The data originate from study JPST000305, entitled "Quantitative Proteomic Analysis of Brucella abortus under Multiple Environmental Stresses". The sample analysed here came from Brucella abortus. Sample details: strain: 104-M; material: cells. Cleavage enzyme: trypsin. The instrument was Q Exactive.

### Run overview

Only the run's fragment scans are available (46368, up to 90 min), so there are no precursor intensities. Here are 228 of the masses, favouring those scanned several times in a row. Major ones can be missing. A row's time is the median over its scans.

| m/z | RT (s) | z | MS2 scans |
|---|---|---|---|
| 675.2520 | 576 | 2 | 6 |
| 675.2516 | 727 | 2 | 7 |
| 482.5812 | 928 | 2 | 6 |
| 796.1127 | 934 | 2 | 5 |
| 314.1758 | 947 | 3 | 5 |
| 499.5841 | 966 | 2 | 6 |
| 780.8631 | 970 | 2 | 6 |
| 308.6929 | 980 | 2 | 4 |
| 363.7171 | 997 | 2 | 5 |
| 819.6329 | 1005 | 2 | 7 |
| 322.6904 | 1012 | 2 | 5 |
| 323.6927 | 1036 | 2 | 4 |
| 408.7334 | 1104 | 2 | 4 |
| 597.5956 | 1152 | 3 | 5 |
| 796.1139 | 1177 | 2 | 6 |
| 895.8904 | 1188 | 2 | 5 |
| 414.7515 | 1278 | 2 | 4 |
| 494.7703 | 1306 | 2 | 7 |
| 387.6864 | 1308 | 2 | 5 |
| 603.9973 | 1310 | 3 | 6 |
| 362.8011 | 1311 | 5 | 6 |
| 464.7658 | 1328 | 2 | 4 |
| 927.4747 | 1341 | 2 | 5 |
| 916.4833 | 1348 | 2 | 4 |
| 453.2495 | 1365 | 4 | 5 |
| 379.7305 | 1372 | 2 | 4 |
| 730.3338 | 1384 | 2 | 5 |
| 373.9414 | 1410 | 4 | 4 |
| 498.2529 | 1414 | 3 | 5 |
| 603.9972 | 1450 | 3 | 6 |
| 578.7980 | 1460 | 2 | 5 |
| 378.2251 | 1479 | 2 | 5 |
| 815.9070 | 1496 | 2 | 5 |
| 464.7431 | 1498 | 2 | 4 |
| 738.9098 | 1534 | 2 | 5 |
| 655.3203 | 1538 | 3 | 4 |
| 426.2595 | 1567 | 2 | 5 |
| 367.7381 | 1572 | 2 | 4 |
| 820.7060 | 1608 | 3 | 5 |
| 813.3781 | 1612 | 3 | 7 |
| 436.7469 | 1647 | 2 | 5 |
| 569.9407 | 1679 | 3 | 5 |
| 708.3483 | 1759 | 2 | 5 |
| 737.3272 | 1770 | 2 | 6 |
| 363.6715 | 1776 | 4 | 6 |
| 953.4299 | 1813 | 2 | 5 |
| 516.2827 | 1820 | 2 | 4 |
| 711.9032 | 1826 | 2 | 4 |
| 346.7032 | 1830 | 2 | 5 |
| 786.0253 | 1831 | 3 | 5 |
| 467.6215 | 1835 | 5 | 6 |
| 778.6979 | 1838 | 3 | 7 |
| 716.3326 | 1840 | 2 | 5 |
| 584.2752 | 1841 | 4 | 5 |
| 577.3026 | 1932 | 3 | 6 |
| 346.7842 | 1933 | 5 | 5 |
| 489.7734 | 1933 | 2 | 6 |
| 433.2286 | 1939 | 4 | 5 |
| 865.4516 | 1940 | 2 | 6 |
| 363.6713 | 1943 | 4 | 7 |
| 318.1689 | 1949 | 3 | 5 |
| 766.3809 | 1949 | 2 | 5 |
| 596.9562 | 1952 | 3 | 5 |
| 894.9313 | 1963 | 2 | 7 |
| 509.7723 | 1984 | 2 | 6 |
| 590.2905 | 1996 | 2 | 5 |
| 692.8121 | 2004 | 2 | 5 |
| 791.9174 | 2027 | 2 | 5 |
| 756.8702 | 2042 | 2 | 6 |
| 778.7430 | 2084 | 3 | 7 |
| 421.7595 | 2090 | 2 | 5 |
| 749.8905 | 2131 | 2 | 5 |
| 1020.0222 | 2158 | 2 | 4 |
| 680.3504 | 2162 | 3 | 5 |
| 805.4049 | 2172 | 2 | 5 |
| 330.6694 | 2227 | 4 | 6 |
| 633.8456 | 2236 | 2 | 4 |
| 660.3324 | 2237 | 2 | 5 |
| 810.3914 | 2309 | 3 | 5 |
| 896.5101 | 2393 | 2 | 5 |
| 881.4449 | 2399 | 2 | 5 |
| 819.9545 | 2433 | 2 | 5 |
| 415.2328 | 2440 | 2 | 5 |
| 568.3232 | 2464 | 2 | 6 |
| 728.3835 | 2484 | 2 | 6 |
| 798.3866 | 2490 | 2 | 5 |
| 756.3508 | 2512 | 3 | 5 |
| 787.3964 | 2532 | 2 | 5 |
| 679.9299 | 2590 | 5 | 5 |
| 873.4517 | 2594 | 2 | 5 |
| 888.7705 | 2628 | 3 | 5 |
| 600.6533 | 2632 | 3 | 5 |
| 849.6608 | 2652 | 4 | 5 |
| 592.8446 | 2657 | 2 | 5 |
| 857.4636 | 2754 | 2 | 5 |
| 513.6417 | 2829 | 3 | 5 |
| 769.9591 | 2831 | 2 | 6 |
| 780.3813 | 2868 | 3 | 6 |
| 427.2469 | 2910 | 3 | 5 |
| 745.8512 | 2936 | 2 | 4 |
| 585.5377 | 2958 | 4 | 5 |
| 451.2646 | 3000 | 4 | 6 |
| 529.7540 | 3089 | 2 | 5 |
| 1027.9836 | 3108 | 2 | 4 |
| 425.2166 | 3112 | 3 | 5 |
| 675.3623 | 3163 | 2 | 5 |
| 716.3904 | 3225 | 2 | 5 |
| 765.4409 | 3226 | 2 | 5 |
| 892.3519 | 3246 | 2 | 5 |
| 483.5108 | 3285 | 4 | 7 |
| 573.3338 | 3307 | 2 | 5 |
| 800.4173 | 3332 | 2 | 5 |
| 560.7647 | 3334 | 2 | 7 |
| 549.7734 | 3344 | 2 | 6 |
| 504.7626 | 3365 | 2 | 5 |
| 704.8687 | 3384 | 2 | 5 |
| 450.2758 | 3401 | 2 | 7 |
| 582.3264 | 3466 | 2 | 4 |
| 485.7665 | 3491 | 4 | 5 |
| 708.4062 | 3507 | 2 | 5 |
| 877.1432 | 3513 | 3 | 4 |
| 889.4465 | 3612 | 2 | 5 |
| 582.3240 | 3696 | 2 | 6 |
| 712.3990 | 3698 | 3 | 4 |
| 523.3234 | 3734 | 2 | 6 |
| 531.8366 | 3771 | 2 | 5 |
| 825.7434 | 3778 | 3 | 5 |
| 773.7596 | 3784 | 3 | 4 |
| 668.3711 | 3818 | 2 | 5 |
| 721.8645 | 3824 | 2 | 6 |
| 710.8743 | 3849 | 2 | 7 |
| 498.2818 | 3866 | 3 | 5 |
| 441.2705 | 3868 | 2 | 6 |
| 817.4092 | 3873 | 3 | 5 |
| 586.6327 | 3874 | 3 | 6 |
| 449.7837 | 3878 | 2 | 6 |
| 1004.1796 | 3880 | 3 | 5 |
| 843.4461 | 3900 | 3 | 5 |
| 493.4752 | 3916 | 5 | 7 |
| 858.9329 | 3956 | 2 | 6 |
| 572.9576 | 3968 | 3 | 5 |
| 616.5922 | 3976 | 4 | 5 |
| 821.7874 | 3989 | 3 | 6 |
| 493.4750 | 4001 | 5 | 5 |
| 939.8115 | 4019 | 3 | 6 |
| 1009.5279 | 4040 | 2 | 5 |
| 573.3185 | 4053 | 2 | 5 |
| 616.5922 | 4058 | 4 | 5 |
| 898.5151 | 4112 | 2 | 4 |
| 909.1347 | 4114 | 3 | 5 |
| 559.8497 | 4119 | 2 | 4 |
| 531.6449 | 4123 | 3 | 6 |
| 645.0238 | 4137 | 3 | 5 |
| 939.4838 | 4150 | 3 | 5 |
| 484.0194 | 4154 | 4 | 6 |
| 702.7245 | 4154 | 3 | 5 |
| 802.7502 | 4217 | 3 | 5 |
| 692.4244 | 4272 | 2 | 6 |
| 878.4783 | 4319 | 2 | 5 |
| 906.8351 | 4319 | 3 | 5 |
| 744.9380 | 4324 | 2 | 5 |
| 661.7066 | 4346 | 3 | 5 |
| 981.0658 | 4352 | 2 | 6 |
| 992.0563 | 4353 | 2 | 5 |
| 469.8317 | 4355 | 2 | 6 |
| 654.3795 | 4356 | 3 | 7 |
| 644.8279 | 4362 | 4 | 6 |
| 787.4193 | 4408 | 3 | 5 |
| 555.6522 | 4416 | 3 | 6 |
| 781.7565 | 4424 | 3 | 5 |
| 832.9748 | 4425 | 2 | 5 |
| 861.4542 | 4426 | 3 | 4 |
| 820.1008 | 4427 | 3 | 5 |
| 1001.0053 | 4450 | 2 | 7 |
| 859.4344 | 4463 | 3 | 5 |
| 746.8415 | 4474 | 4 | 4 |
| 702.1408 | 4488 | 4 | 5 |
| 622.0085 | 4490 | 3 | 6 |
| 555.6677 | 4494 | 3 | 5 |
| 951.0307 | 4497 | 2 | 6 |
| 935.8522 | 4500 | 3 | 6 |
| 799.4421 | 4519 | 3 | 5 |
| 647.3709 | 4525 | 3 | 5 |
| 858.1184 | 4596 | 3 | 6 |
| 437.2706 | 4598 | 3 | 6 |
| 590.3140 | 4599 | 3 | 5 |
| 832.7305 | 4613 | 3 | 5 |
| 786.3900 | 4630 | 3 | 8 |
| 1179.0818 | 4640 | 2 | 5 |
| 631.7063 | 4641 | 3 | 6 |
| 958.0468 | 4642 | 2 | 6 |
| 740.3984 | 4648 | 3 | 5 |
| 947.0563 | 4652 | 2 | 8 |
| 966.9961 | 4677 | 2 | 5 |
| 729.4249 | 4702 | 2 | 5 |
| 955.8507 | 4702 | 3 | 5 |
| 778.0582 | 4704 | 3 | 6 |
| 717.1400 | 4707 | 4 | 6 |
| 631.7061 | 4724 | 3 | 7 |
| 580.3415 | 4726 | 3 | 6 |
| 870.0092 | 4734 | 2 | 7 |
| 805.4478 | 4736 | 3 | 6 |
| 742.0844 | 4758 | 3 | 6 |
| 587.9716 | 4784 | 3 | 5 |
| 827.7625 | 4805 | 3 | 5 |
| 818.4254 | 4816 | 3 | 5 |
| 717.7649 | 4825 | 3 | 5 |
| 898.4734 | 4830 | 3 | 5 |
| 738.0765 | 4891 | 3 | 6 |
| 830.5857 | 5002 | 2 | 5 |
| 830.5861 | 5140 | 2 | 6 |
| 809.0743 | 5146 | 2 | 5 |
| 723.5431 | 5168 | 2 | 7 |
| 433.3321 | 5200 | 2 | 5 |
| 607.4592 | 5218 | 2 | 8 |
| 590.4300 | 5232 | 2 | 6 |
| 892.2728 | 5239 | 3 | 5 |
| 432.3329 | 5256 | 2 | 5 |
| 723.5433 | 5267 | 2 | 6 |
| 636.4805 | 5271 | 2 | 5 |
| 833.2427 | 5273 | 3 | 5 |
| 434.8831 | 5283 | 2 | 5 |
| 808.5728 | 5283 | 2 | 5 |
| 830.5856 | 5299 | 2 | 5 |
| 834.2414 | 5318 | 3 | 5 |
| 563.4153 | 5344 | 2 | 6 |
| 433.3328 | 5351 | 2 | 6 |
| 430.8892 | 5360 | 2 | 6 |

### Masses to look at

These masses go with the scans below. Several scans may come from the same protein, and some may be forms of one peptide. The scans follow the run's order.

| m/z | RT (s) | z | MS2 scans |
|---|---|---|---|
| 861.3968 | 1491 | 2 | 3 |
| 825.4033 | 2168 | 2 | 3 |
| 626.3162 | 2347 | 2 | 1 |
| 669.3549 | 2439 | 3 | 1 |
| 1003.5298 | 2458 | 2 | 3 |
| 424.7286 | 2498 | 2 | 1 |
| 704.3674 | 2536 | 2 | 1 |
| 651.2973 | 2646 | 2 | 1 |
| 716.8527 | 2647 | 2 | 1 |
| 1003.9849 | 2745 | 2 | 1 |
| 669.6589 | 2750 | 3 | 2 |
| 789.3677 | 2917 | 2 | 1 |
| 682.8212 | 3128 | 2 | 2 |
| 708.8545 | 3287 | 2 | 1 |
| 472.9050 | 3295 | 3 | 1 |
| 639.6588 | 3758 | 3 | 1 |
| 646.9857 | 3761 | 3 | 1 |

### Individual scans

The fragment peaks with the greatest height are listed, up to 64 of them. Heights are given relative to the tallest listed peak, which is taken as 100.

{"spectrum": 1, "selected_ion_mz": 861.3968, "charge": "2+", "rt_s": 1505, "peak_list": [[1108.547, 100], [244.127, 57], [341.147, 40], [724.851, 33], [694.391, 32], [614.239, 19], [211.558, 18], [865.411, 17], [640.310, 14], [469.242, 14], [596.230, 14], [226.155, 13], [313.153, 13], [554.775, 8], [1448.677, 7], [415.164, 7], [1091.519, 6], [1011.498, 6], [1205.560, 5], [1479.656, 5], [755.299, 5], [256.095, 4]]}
Explained peaks: y2 +PQ at 244.127, y4 +PQ at 469.242, y6 +PK at 694.391, y9 +GME at 1011.498, y10 +P at 1108.547, y10++ at 554.775, y14 at 1448.677, y14++ at 724.851, b7 at 614.239, y10-NH3 at 1091.519, b3-H2O at 256.095, b7-H2O at 596.230, int. PK at 226.155, int. EPGG at 341.147, int. EPGM at 415.164, int. PGMEPK at 640.310
Call: GSEPGGEPGMEPKPQPQ
Posterior probability: 90%
From: ATP-dependent zinc metalloprotease FtsH (ftsH, Q57BI9)

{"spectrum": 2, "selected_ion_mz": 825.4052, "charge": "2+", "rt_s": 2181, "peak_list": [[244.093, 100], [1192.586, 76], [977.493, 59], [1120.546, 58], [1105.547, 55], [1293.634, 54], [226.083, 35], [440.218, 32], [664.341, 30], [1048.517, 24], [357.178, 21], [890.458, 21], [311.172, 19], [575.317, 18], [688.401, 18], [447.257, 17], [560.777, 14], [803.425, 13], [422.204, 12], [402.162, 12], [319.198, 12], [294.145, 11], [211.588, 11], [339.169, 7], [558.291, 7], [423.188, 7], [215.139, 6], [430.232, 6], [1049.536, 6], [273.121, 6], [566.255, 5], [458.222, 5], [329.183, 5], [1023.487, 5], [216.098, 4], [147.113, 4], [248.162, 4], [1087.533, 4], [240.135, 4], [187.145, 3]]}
Explained peaks: y1 +K at 147.113, y2 +T at 248.162, y3 +A at 319.198, y4 +Q at 447.257, y5 +Q at 575.317, y6 +I at 688.401, y7 +D at 803.425, y8 +S at 890.458, y9 +S at 977.493, y10 +A at 1048.517, y11 +G at 1105.547, y12 +S at 1192.586, y13 +T at 1293.634, b2 +EN at 244.093, b3 +I at 357.178, b4 +T at 458.222, y4-NH3 at 430.232, y5-NH3 at 558.291, y11-H2O at 1087.533, b2-H2O at 226.083, b3-H2O at 339.169, b4-H2O at 440.218, a2 at 216.098, a3 at 329.183, int. IT-CO at 187.145, int. IT at 215.139
Call: ENITSGASSDIQQATK
Posterior probability: 99%
From: ATP-dependent zinc metalloprotease FtsH (ftsH, Q57BI9)

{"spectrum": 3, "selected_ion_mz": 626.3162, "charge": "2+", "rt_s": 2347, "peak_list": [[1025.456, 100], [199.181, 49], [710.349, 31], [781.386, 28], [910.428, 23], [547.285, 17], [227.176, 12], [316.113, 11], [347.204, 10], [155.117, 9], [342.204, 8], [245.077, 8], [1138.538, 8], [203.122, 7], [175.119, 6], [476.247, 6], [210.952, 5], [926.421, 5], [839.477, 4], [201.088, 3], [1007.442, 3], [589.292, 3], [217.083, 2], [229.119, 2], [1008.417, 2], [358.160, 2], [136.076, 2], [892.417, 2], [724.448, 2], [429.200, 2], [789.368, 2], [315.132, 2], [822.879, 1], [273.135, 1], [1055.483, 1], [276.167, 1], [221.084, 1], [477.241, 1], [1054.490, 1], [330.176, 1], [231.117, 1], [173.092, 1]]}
Explained peaks: y1 +R at 175.119, y2 +T at 276.167, y3 +A at 347.204, y4 +E at 476.247, y5 +A at 547.285, y6 +Y at 710.349, y7 +A at 781.386, y8 +E at 910.428, y9 +D at 1025.456, y10 +I at 1138.538, b2 +LI at 227.176, b3 +D at 342.204, y3-NH3 at 330.176, y8-H2O at 892.417, y9-H2O at 1007.442, a2 at 199.181, int. AT at 173.092, int. EA at 201.088, int. DE-CO at 217.083, int. ID at 229.119, int. DE at 245.077, int. DEA at 316.113, int. IDE at 358.160, int. IDEA at 429.200, imm. Y at 136.076
Call: LIDEAYAEATR
Posterior probability: 99%
From: ATP-dependent zinc metalloprotease FtsH (ftsH, Q57BI9)

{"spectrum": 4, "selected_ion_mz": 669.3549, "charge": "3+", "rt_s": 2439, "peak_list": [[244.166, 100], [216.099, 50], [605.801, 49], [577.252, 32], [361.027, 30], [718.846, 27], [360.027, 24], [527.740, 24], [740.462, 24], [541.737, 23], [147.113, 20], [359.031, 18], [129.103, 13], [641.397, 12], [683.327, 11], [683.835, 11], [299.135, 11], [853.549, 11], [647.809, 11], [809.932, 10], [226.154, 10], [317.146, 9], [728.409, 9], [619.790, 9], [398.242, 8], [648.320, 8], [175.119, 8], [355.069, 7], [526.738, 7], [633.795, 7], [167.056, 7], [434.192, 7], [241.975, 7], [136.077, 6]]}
Explained peaks: y1 +K at 147.113, y2 +P at 244.166, y6 at 641.397, y7 +V at 740.462, y8 +I at 853.549, y14++ at 728.409, y15++ +Y at 809.932, b2 +TN at 216.099, b3 +T at 317.146, b10++ at 541.737, b11++ +A at 577.252, b12++ +I at 633.795, b13++ +V at 683.327, b14++ +A at 718.846, y1-H2O at 129.103, y2-H2O at 226.154, b3-H2O at 299.135, int. VALN at 398.242, imm. Y at 136.077
Call: TNTAYHEAGHAIVALNVPK
Posterior probability: 99%
From: ATP-dependent zinc metalloprotease FtsH (ftsH, Q57BI9)

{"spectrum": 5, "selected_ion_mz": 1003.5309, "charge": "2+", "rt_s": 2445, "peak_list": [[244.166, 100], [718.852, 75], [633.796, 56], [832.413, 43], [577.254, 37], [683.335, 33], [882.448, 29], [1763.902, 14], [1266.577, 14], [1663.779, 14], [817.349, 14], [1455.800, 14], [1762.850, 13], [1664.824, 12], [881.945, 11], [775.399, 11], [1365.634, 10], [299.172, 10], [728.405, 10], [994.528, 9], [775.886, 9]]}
The same neutral mass as scan 4, at another charge and at about the same time. Shared peaks include that scan's b11++, b12++, b13++, b14++, y2 and y14++.
Explained peaks: y2 +PK at 244.166, y14 at 1455.800, y14++ at 728.405, b7 at 817.349, b11++ at 577.254, b12 +I at 1266.577, b12++ at 633.796, b13 +V at 1365.634, b13++ at 683.335, b14++ +A at 718.852, b15++ +L at 775.399, b16++ +N at 832.413, b17++ +V at 881.945, prec-H2O++ at 994.528, int. ALN at 299.172
Call: TNTAYHEAGHAIVALNVPK
Posterior probability: 99%
From: ATP-dependent zinc metalloprotease FtsH (ftsH, Q57BI9)

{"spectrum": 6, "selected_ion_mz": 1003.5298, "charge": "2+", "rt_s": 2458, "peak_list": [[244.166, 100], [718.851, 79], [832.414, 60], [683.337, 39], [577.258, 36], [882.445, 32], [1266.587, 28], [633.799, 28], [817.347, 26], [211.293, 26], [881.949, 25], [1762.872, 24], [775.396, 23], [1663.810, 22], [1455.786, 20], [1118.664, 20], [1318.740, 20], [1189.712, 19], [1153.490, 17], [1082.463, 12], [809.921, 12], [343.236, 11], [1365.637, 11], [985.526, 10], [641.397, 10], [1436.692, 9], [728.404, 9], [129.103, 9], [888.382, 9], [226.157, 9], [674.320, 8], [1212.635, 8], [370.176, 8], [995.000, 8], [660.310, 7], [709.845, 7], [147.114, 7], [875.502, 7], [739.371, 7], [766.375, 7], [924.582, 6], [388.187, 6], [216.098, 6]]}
Same neutral mass as scan 4, in a different charge state and at about the same time. The peaks in common include that scan's b11++, b12++, b13++, b14++, y1, y2, y6 and y14++.
Explained peaks: y1 +K at 147.114, y2 +P at 244.166, y3 +V at 343.236, y6 +ALN at 641.397, y9 +AIV at 924.582, y11 +GH at 1118.664, y12 +A at 1189.712, y13 +E at 1318.740, y14 +H at 1455.786, y14++ at 728.404, b2 +TN at 216.098, b4 +TA at 388.187, b7 +YHE at 817.347, b8 +A at 888.382, b10 +GH at 1082.463, b11 +A at 1153.490, b11++ at 577.258, b12 +I at 1266.587, b12++ at 633.799, b13 +V at 1365.637, b13++ at 683.337, b14 +A at 1436.692, b14++ at 718.851, b15++ +L at 775.396, b16 +N at 1663.810, b16++ at 832.414, b17 +V at 1762.872, b17++ at 881.949, y1-H2O at 129.103, y2-H2O at 226.157, b4-H2O at 370.176, b13-H2O++ at 674.320, b14-H2O++ at 709.845, b15-H2O++ at 766.375, prec-NH3++ at 995.000, b17++ isotope at 882.445
Call: TNTAYHEAGHAIVALNVPK
Posterior probability: 99%
From: ATP-dependent zinc metalloprotease FtsH (ftsH, Q57BI9)

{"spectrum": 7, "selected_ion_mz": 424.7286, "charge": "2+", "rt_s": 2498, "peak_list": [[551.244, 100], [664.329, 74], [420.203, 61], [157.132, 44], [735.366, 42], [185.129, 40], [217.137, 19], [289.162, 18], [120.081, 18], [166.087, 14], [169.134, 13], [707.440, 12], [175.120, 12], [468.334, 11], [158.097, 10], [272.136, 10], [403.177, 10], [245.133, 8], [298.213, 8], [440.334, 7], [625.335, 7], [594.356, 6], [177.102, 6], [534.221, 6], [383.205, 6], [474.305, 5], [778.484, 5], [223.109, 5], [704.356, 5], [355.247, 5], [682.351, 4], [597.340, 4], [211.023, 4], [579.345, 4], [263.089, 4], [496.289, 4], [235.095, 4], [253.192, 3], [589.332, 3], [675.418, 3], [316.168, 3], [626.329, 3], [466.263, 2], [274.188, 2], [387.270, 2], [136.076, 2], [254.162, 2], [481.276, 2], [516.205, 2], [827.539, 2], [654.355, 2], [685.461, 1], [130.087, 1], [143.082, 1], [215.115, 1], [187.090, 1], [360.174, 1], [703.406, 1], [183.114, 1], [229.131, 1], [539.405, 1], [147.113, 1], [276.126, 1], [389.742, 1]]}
Explained peaks: y1 +R at 175.120, y3 +GG at 289.162, y4 +M at 420.203, y5 +M at 551.244, y5++ at 276.126, y6 +I at 664.329, y7 +A at 735.366, b2 +LA at 185.129, b3 +I at 298.213, y2-NH3 at 215.115, y3-NH3 at 272.136, y4-NH3 at 403.177, y5-NH3 at 534.221, a2 at 157.132, int. IM-CO at 217.137, int. MM-CO at 235.095, int. IM at 245.133, int. MM at 263.089, int. AIM at 316.168
Call: LAIMMGGR
Posterior probability: 99%
From: ATP-dependent zinc metalloprotease FtsH (ftsH, Q57BI9)

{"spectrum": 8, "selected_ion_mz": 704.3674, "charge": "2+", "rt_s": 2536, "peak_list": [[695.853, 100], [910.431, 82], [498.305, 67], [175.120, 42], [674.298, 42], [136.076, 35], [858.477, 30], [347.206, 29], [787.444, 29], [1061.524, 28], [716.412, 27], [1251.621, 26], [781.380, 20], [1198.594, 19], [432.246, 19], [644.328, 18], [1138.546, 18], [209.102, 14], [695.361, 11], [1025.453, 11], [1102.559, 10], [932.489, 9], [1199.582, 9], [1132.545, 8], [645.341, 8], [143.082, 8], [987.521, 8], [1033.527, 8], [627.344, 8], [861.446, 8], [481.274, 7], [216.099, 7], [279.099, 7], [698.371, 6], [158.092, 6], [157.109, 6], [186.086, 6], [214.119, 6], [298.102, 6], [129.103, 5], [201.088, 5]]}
Against scan 3, the neutral mass is about 156.10 Da heavier. Recurring here: that scan's y1, y3, y7, y8, y9 and y10. Moved by the same mass: that scan's b3 to 498.305 (b4 here).
Explained peaks: y1 +R at 175.120, y3 +AT at 347.206, y7 at 781.380, y8 +E at 910.431, y9 +D at 1025.453, y10 +I at 1138.546, y11 +L at 1251.621, b4 at 498.305, b5 +E at 627.344, b6 +A at 698.371, b7 +Y at 861.446, b8 +A at 932.489, b9 +E at 1061.524, b10 +A at 1132.545, y1-H2O at 157.109, y1-NH3 at 158.092, b4-NH3 at 481.274, a9 at 1033.527, prec-H2O++ at 695.361, prec-NH3++ at 695.853, int. EA at 201.088, imm. Y at 136.076
Call: RLIDEAYAEATR
Posterior probability: 99%
From: ATP-dependent zinc metalloprotease FtsH (ftsH, Q57BI9)

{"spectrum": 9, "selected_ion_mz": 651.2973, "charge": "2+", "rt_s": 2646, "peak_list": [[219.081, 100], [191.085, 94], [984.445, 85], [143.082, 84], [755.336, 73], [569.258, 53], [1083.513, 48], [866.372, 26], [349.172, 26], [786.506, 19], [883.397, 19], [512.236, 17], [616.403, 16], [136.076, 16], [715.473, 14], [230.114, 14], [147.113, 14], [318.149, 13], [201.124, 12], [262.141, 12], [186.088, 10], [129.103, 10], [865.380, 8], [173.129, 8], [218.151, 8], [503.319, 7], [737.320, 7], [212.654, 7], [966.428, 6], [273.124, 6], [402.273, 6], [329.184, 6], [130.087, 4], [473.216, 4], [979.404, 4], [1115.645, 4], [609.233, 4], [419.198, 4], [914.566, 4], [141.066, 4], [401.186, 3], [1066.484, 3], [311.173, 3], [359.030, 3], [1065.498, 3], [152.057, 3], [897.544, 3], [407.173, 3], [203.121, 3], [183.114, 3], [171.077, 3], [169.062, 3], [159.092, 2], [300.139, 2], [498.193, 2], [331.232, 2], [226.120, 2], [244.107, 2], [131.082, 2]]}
Explained peaks: y1 +K at 147.113, y2 +D at 262.141, y3 +S at 349.172, y4 +Y at 512.236, y5 +G at 569.258, y6 +W at 755.336, y7 +Q at 883.397, y8 +T at 984.445, y9 +V at 1083.513, b2 +SM at 219.081, b3 +V at 318.149, b4 +T at 419.198, y1-H2O at 129.103, y1-NH3 at 130.087, y7-H2O at 865.380, y7-NH3 at 866.372, y8-H2O at 966.428, y9-H2O at 1065.498, y9-NH3 at 1066.484, b3-H2O at 300.139, b4-H2O at 401.186, a2 at 191.085, int. VT-CO at 173.129, int. VT-H2O at 183.114, int. VT at 201.124, int. TQ at 230.114, int. WG at 244.107, int. VTQ-H2O at 311.173, int. VTQ at 329.184, int. WGY at 407.173, int. TQWG at 473.216, imm. Y at 136.076, imm. W at 159.092
Call: SMVTQWGYSDK
Posterior probability: 99%
From: ATP-dependent zinc metalloprotease FtsH (ftsH, Q57BI9)
Probable co-eluting peptide: ANSNQAVLTALAK [z=2] - b2 at 186.088, y2 at 218.151, y4 at 402.273, y5 at 503.319, y6 at 616.403, y7 at 715.473, y8 at 786.506, y9 at 914.566, y11 at 1115.645

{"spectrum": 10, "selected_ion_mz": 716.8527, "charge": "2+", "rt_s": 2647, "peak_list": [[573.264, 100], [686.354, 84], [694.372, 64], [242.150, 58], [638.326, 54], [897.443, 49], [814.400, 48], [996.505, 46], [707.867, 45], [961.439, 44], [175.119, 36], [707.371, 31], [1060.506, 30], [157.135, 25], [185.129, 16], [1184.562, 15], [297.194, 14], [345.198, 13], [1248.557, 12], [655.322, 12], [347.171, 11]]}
Explained peaks: y1 +R at 175.119, y3 +GD at 347.171, y5 +PE at 573.264, y6 +L at 686.354, y7 +Q at 814.400, y8 +M(ox) at 961.439, y9 +V at 1060.506, y11 +GM at 1248.557, b2 +AL at 185.129, b3 +G at 242.150, y8-CH4SO at 897.443, a2 at 157.135
Call: ALGMVM(ox)QLPEGDR
Posterior probability: 99%
From: ATP-dependent zinc metalloprotease FtsH (ftsH, Q57BI9)

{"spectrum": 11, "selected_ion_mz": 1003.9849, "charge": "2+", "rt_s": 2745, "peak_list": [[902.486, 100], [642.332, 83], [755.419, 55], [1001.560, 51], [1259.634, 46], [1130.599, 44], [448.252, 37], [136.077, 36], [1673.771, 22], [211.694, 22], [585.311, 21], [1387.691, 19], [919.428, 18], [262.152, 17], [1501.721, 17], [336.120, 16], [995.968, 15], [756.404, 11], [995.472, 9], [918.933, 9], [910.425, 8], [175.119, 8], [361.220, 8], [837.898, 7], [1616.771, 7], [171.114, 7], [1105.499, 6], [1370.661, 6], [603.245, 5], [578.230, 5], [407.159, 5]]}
Explained peaks: y1 +R at 175.119, y2 +S at 262.152, y3 +V at 361.220, y4 +S at 448.252, y5 +H at 585.311, y6 +G at 642.332, y7 +L at 755.419, y8 +F at 902.486, y9 +V at 1001.560, y10 +E at 1130.599, y11 +E at 1259.634, y12 +Q at 1387.691, y14 +DN at 1616.771, y15 +G at 1673.771, y16++ +Y at 918.933, b2 +VA at 171.114, y12-NH3 at 1370.661, y16-NH3++ at 910.425, b6-NH3 at 603.245, prec-NH3++ at 995.472, int. YGD at 336.120, int. AYGD at 407.159, imm. Y at 136.077, y16++ isotope at 919.428, prec-NH3++ isotope at 995.968
Call: VAYGDNQEEVFLGHSVSR
Posterior probability: 99%
From: ATP-dependent zinc metalloprotease FtsH (ftsH, Q57BI9)

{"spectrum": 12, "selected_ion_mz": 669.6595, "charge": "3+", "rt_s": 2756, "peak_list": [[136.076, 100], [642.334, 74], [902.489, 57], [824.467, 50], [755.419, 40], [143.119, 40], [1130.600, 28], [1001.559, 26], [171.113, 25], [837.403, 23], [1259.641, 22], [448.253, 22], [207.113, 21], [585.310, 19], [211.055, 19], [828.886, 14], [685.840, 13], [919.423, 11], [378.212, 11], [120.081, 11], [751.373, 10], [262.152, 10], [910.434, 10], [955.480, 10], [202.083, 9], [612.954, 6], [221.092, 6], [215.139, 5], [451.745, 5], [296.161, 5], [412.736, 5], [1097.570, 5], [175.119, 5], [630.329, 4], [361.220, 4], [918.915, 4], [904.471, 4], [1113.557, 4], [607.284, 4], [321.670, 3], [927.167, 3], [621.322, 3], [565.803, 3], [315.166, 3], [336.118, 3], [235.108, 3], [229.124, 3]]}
Same neutral mass as scan 11, in a different charge state and at about the same time. Shared peaks include that scan's y4, y5, y6, y7, y8, y9, y10 and y11.
Explained peaks: y1 +R at 175.119, y2 +S at 262.152, y3 +V at 361.220, y4 +S at 448.253, y5 +H at 585.310, y6 +G at 642.334, y6++ at 321.670, y7 +L at 755.419, y7++ at 378.212, y8 +F at 902.489, y8++ at 451.745, y9 +V at 1001.559, y10 +E at 1130.600, y10++ at 565.803, y11 +E at 1259.641, y11++ at 630.329, y13++ +NQ at 751.373, y15++ +GD at 837.403, y16+++ +Y at 612.954, b2 +VA at 171.113, y11-H2O++ at 621.322, y12-NH3++ at 685.840, y15-NH3++ at 828.886, a2 at 143.119, int. AY-CO at 207.113, int. YG at 221.092, int. AY at 235.108, int. YGD at 336.118, imm. F at 120.081, imm. Y at 136.076
Call: VAYGDNQEEVFLGHSVSR
Posterior probability: 99%
From: ATP-dependent zinc metalloprotease FtsH (ftsH, Q57BI9)

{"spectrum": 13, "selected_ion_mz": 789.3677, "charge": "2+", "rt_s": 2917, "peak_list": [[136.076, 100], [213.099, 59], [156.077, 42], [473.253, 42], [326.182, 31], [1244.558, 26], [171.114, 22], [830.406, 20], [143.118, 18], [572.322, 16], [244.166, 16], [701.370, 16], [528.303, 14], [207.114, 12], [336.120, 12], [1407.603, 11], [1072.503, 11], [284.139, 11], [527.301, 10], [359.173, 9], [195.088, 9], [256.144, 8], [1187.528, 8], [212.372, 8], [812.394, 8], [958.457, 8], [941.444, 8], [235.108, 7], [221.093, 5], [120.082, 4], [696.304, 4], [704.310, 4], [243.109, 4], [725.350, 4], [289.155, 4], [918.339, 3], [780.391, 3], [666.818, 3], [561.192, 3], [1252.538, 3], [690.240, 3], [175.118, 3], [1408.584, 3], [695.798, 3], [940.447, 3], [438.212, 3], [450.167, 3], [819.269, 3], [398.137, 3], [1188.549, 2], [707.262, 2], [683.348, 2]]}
Relative to scan 11, the neutral mass is about 429.23 Da lighter. The peaks in common include that scan's b2. Shifted by that mass: scan 11's y5 to 156.077 (y1 here), y6 to 213.099 (y2 here), y7 to 326.182 (y3 here), y8 to 473.253 (y4 here), y9 to 572.322 (y5 here).
Explained peaks: y1 +H at 156.077, y2 +G at 213.099, y3 +L at 326.182, y4 +F at 473.253, y5 +V at 572.322, y6 +E at 701.370, y7 +E at 830.406, y8 +Q at 958.457, y9 +N at 1072.503, y10 +D at 1187.528, y11 +G at 1244.558, y12 +Y at 1407.603, y12++ at 704.310, b2 +VA at 171.114, b11 at 1252.538, y2-H2O at 195.088, y6-H2O at 683.348, y7-H2O at 812.394, y8-H2O at 940.447, y8-NH3 at 941.444, y12-NH3++ at 695.798, a2 at 143.118, int. AY-CO at 207.114, int. YG at 221.093, int. AY at 235.108, int. NQ at 243.109, int. YGD at 336.120, imm. F at 120.082, imm. Y at 136.076, y12-NH3++ isotope at 696.304
Call: VAYGDNQEEVFLGH
Posterior probability: 99%
From: ATP-dependent zinc metalloprotease FtsH (ftsH, Q57BI9)

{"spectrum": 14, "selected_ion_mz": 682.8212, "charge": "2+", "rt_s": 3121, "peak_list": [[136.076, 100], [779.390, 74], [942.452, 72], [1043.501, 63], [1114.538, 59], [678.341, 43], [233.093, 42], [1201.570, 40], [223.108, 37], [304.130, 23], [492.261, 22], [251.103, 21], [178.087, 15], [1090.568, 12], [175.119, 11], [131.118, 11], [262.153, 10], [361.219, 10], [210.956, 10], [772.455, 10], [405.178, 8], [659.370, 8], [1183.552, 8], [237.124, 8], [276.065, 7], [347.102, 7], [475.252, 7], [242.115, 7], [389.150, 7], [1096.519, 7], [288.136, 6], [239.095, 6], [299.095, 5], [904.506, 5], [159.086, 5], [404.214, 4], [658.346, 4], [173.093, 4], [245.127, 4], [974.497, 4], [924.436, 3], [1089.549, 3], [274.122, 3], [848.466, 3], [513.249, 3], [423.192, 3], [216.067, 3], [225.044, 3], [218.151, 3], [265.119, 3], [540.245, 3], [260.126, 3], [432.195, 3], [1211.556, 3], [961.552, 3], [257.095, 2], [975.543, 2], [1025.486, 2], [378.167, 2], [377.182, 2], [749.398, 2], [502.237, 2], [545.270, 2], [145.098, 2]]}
Explained peaks: y1 +R at 175.119, y2 +S at 262.153, y3 +V at 361.219, y4 +M at 492.261, y5 +W at 678.341, y6 +T at 779.390, y7 +Y at 942.452, y8 +T at 1043.501, y9 +A at 1114.538, y10 +S at 1201.570, b2 +YS at 251.103, b4 +AT at 423.192, y2-NH3 at 245.127, y7-H2O at 924.436, y8-H2O at 1025.486, y8-H2O++ at 513.249, y9-H2O at 1096.519, y10-H2O at 1183.552, b2-H2O at 233.093, b3-H2O at 304.130, b4-H2O at 405.178, a2 at 223.108, int. AT-CO at 145.098, int. AT at 173.093, int. TY-CO at 237.124, int. SAT-H2O at 242.115, int. SAT at 260.126, int. TY at 265.119, int. TW at 288.136, imm. Y at 136.076
Call: YSATYTWMVSR
Posterior probability: 99%
From: ATP-dependent zinc metalloprotease FtsH (ftsH, Q57BI9)

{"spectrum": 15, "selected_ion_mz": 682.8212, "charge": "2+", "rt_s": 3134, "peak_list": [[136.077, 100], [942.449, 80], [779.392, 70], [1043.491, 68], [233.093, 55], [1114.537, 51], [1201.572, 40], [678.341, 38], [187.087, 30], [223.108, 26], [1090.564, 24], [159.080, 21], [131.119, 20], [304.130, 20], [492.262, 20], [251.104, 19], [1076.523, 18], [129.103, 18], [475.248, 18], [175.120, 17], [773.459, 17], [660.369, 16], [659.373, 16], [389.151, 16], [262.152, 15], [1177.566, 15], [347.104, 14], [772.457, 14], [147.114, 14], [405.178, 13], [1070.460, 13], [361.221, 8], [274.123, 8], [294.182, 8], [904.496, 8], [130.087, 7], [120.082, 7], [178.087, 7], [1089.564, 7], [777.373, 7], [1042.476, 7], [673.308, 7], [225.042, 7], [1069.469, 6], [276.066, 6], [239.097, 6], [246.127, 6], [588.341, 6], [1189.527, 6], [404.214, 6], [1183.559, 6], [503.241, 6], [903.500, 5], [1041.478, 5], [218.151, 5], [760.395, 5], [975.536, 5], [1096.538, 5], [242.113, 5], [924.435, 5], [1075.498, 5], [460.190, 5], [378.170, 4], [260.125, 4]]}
Same precursor as scan 14 and at about the same time. Recurring here: scan 14's y2, y3, y4, y5, y6, y7, y9 and y10.
Explained peaks: y1 +R at 175.120, y2 +S at 262.152, y3 +V at 361.221, y4 +M at 492.262, y5 +W at 678.341, y6 +T at 779.392, y7 +Y at 942.449, y9 +AT at 1114.537, y10 +S at 1201.572, b2 +YS at 251.104, y7-H2O at 924.435, y9-H2O at 1096.538, y10-H2O at 1183.559, b2-H2O at 233.093, b3-H2O at 304.130, b4-H2O at 405.178, a2 at 223.108, int. SAT-H2O at 242.113, int. SAT at 260.125, imm. Y at 136.077
Call: YSATYTWMVSR
Posterior probability: 99%
From: ATP-dependent zinc metalloprotease FtsH (ftsH, Q57BI9)

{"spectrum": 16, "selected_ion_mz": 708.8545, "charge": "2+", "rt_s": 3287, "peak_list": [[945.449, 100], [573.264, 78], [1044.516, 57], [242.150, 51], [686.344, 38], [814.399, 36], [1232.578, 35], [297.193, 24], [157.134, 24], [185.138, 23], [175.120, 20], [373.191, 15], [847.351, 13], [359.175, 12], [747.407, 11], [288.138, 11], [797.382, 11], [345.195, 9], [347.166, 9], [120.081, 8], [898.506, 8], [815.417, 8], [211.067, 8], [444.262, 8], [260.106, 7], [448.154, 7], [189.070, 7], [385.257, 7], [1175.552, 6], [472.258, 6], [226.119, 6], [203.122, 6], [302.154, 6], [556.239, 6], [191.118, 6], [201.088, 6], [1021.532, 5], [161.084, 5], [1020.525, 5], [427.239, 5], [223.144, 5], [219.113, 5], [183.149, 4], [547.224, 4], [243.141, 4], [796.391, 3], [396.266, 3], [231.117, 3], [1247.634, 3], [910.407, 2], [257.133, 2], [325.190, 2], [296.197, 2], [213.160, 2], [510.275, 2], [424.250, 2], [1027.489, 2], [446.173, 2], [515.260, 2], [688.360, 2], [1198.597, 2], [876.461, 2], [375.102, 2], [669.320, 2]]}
Against scan 10, this peptide measures about 16.00 Da lighter. Shared peaks include that scan's b3, y1, y3, y5, y6 and y7. Moved by the same mass: scan 10's y8 to 945.449, y9 to 1044.516, y11 to 1232.578.
Explained peaks: y1 +R at 175.120, y3 +GD at 347.166, y5 +PE at 573.264, y6 +L at 686.344, y7 +Q at 814.399, y8 +M at 945.449, y9 +V at 1044.516, y10 +M at 1175.552, y11 +G at 1232.578, b3 +ALG at 242.150, b4 +M at 373.191, b5 +V at 472.258, y5-NH3 at 556.239, y6-NH3 at 669.320, y7-H2O at 796.391, y7-NH3 at 797.382, y9-NH3 at 1027.489, a2 at 157.134, a4 at 345.195, a5 at 444.262, int. GM at 189.070, int. MV-CO at 203.122, int. MV at 231.117, int. MQ at 260.106, int. GMV at 288.138, int. LGM at 302.154, int. VMQ at 359.175
Call: ALGMVMQLPEGDR
Posterior probability: 99%
From: ATP-dependent zinc metalloprotease FtsH (ftsH, Q57BI9)

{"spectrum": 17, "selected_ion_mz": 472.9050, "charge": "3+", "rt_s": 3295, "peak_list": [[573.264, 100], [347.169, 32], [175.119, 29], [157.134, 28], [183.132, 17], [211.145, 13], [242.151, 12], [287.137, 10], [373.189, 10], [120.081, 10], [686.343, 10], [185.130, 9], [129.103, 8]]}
Same neutral mass as scan 16, in a different charge state and at about the same time. Recurring here: that scan's b3, b4, y1, y3, y5 and y6.
Explained peaks: y1 +R at 175.119, y3 +GD at 347.169, y5 +PE at 573.264, y5++ at 287.137, y6 +L at 686.343, b2 +AL at 185.130, b3 +G at 242.151, b4 +M at 373.189, a2 at 157.134, int. LP at 211.145
Call: ALGMVMQLPEGDR
Posterior probability: 99%
From: ATP-dependent zinc metalloprotease FtsH (ftsH, Q57BI9)

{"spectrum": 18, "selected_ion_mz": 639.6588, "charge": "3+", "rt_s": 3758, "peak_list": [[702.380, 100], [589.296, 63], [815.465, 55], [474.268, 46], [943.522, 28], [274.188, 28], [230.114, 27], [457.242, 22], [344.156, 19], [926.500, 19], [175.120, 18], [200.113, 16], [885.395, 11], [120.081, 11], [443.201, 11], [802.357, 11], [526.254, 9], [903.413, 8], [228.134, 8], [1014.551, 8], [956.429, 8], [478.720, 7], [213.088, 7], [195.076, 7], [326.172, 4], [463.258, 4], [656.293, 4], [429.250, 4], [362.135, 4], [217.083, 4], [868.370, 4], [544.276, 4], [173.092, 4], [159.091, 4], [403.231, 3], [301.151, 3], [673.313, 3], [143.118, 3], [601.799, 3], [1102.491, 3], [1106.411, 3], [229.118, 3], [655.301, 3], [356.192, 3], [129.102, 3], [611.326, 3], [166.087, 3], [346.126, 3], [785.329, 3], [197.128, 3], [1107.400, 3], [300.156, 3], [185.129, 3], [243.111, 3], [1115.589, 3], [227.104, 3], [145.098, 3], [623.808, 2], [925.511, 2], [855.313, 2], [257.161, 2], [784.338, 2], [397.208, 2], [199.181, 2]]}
Explained peaks: y1 +R at 175.120, y2 +V at 274.188, y3 +E at 403.231, y4 +A at 474.268, y5 +D at 589.296, y6 +I at 702.380, y7 +I at 815.465, y8 +Q at 943.522, y9 +A at 1014.551, b2 +TQ at 230.114, b3 +N at 344.156, b4 +I at 457.242, b5 +S at 544.276, b6 +E at 673.313, b7 +E at 802.357, b8 +T at 903.413, b10 +AQ at 1102.491, y2-NH3 at 257.161, y8-H2O at 925.511, y8-NH3 at 926.500, y8-H2O++ at 463.258, b2-NH3 at 213.088, b6-H2O at 655.301, b6-NH3 at 656.293, b7-H2O at 784.338, b7-NH3 at 785.329, b8-H2O at 885.395, b9-H2O at 956.429, int. TA-CO at 145.098, int. TA at 173.092, int. SE at 217.083, int. NI at 228.134, int. ID at 229.118, int. QN at 243.111, int. IDA at 300.156, int. TAQ at 301.151, int. SEE at 346.126, int. QNI at 356.192
Call: TQNISEETAQIIDAEVR
Posterior probability: 99%
From: ATP-dependent zinc metalloprotease FtsH (ftsH, Q57BI9)

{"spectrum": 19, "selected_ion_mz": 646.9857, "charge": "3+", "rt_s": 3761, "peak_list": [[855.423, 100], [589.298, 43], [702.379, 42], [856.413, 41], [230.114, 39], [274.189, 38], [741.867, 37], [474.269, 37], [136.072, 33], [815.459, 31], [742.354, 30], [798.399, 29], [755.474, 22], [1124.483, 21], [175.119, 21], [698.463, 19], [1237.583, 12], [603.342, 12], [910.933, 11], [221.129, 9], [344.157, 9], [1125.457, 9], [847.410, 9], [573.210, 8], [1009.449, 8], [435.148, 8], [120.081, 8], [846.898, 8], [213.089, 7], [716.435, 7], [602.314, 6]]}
Compared with scan 18, this peptide measures about 21.98 Da heavier. Recurring here: that scan's b2, b3, y1, y2, y4, y5, y6 and y7. Shifted by that mass: scan 18's b10 to 1124.483.
Explained peaks: y1 +R at 175.119, y2 +V at 274.189, y4 +AE at 474.269, y5 +D at 589.298, y6 +I at 702.379, y7 +I at 815.459, y13++ at 741.867, y14++ +I at 798.399, y15++ +N at 855.423, b2 +TQ at 230.114, b3 +N at 344.157, b10 at 1124.483, b11 +I at 1237.583, y15-NH3++ at 846.898, y16-NH3++ at 910.933, b2-NH3 at 213.089
Call: TQNISEETAQIIDAEVR + a sodium ion in place of a proton (+21.982 Da) (site open)
Posterior probability: 90%
From: ATP-dependent zinc metalloprotease FtsH (ftsH, Q57BI9)

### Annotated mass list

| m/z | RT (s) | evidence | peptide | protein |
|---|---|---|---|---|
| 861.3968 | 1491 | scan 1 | GSEPGGEPGMEPKPQPQ | ftsH |
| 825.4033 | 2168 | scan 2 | ENITSGASSDIQQATK | ftsH |
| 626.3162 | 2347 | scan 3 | LIDEAYAEATR | ftsH |
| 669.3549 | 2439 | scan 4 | TNTAYHEAGHAIVALNVPK | ftsH |
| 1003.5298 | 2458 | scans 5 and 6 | TNTAYHEAGHAIVALNVPK | ftsH |
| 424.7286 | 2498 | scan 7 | LAIMMGGR | ftsH |
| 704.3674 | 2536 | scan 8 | RLIDEAYAEATR | ftsH |
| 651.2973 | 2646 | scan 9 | SMVTQWGYSDK | ftsH |
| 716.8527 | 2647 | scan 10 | ALGMVM(ox)QLPEGDR | ftsH |
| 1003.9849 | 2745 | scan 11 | VAYGDNQEEVFLGHSVSR | ftsH |
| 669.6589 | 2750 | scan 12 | VAYGDNQEEVFLGHSVSR | ftsH |
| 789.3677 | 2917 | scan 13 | VAYGDNQEEVFLGH | ftsH |
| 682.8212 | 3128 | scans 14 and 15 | YSATYTWMVSR | ftsH |
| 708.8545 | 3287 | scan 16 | ALGMVMQLPEGDR | ftsH |
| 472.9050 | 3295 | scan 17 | ALGMVMQLPEGDR | ftsH |
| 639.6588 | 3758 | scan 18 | TQNISEETAQIIDAEVR | ftsH |
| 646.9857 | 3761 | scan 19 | TQNISEETAQIIDAEVR with a sodium ion in place of a proton (+21.982 Da); the site is not settled | ftsH |

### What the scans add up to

- Scans 1, 2, 3, 4, 5, 6, 7, 8, 9, 10, 11, 12, 13, 14, 15, 16, 17, 18 and 19: 12 peptides of ATP-dependent zinc metalloprotease FtsH (ftsH, Q57BI9). These scans cover residues 413-431, 446-477, 487-502, 506-516, 520-566 and 628-644 of its 644 residues.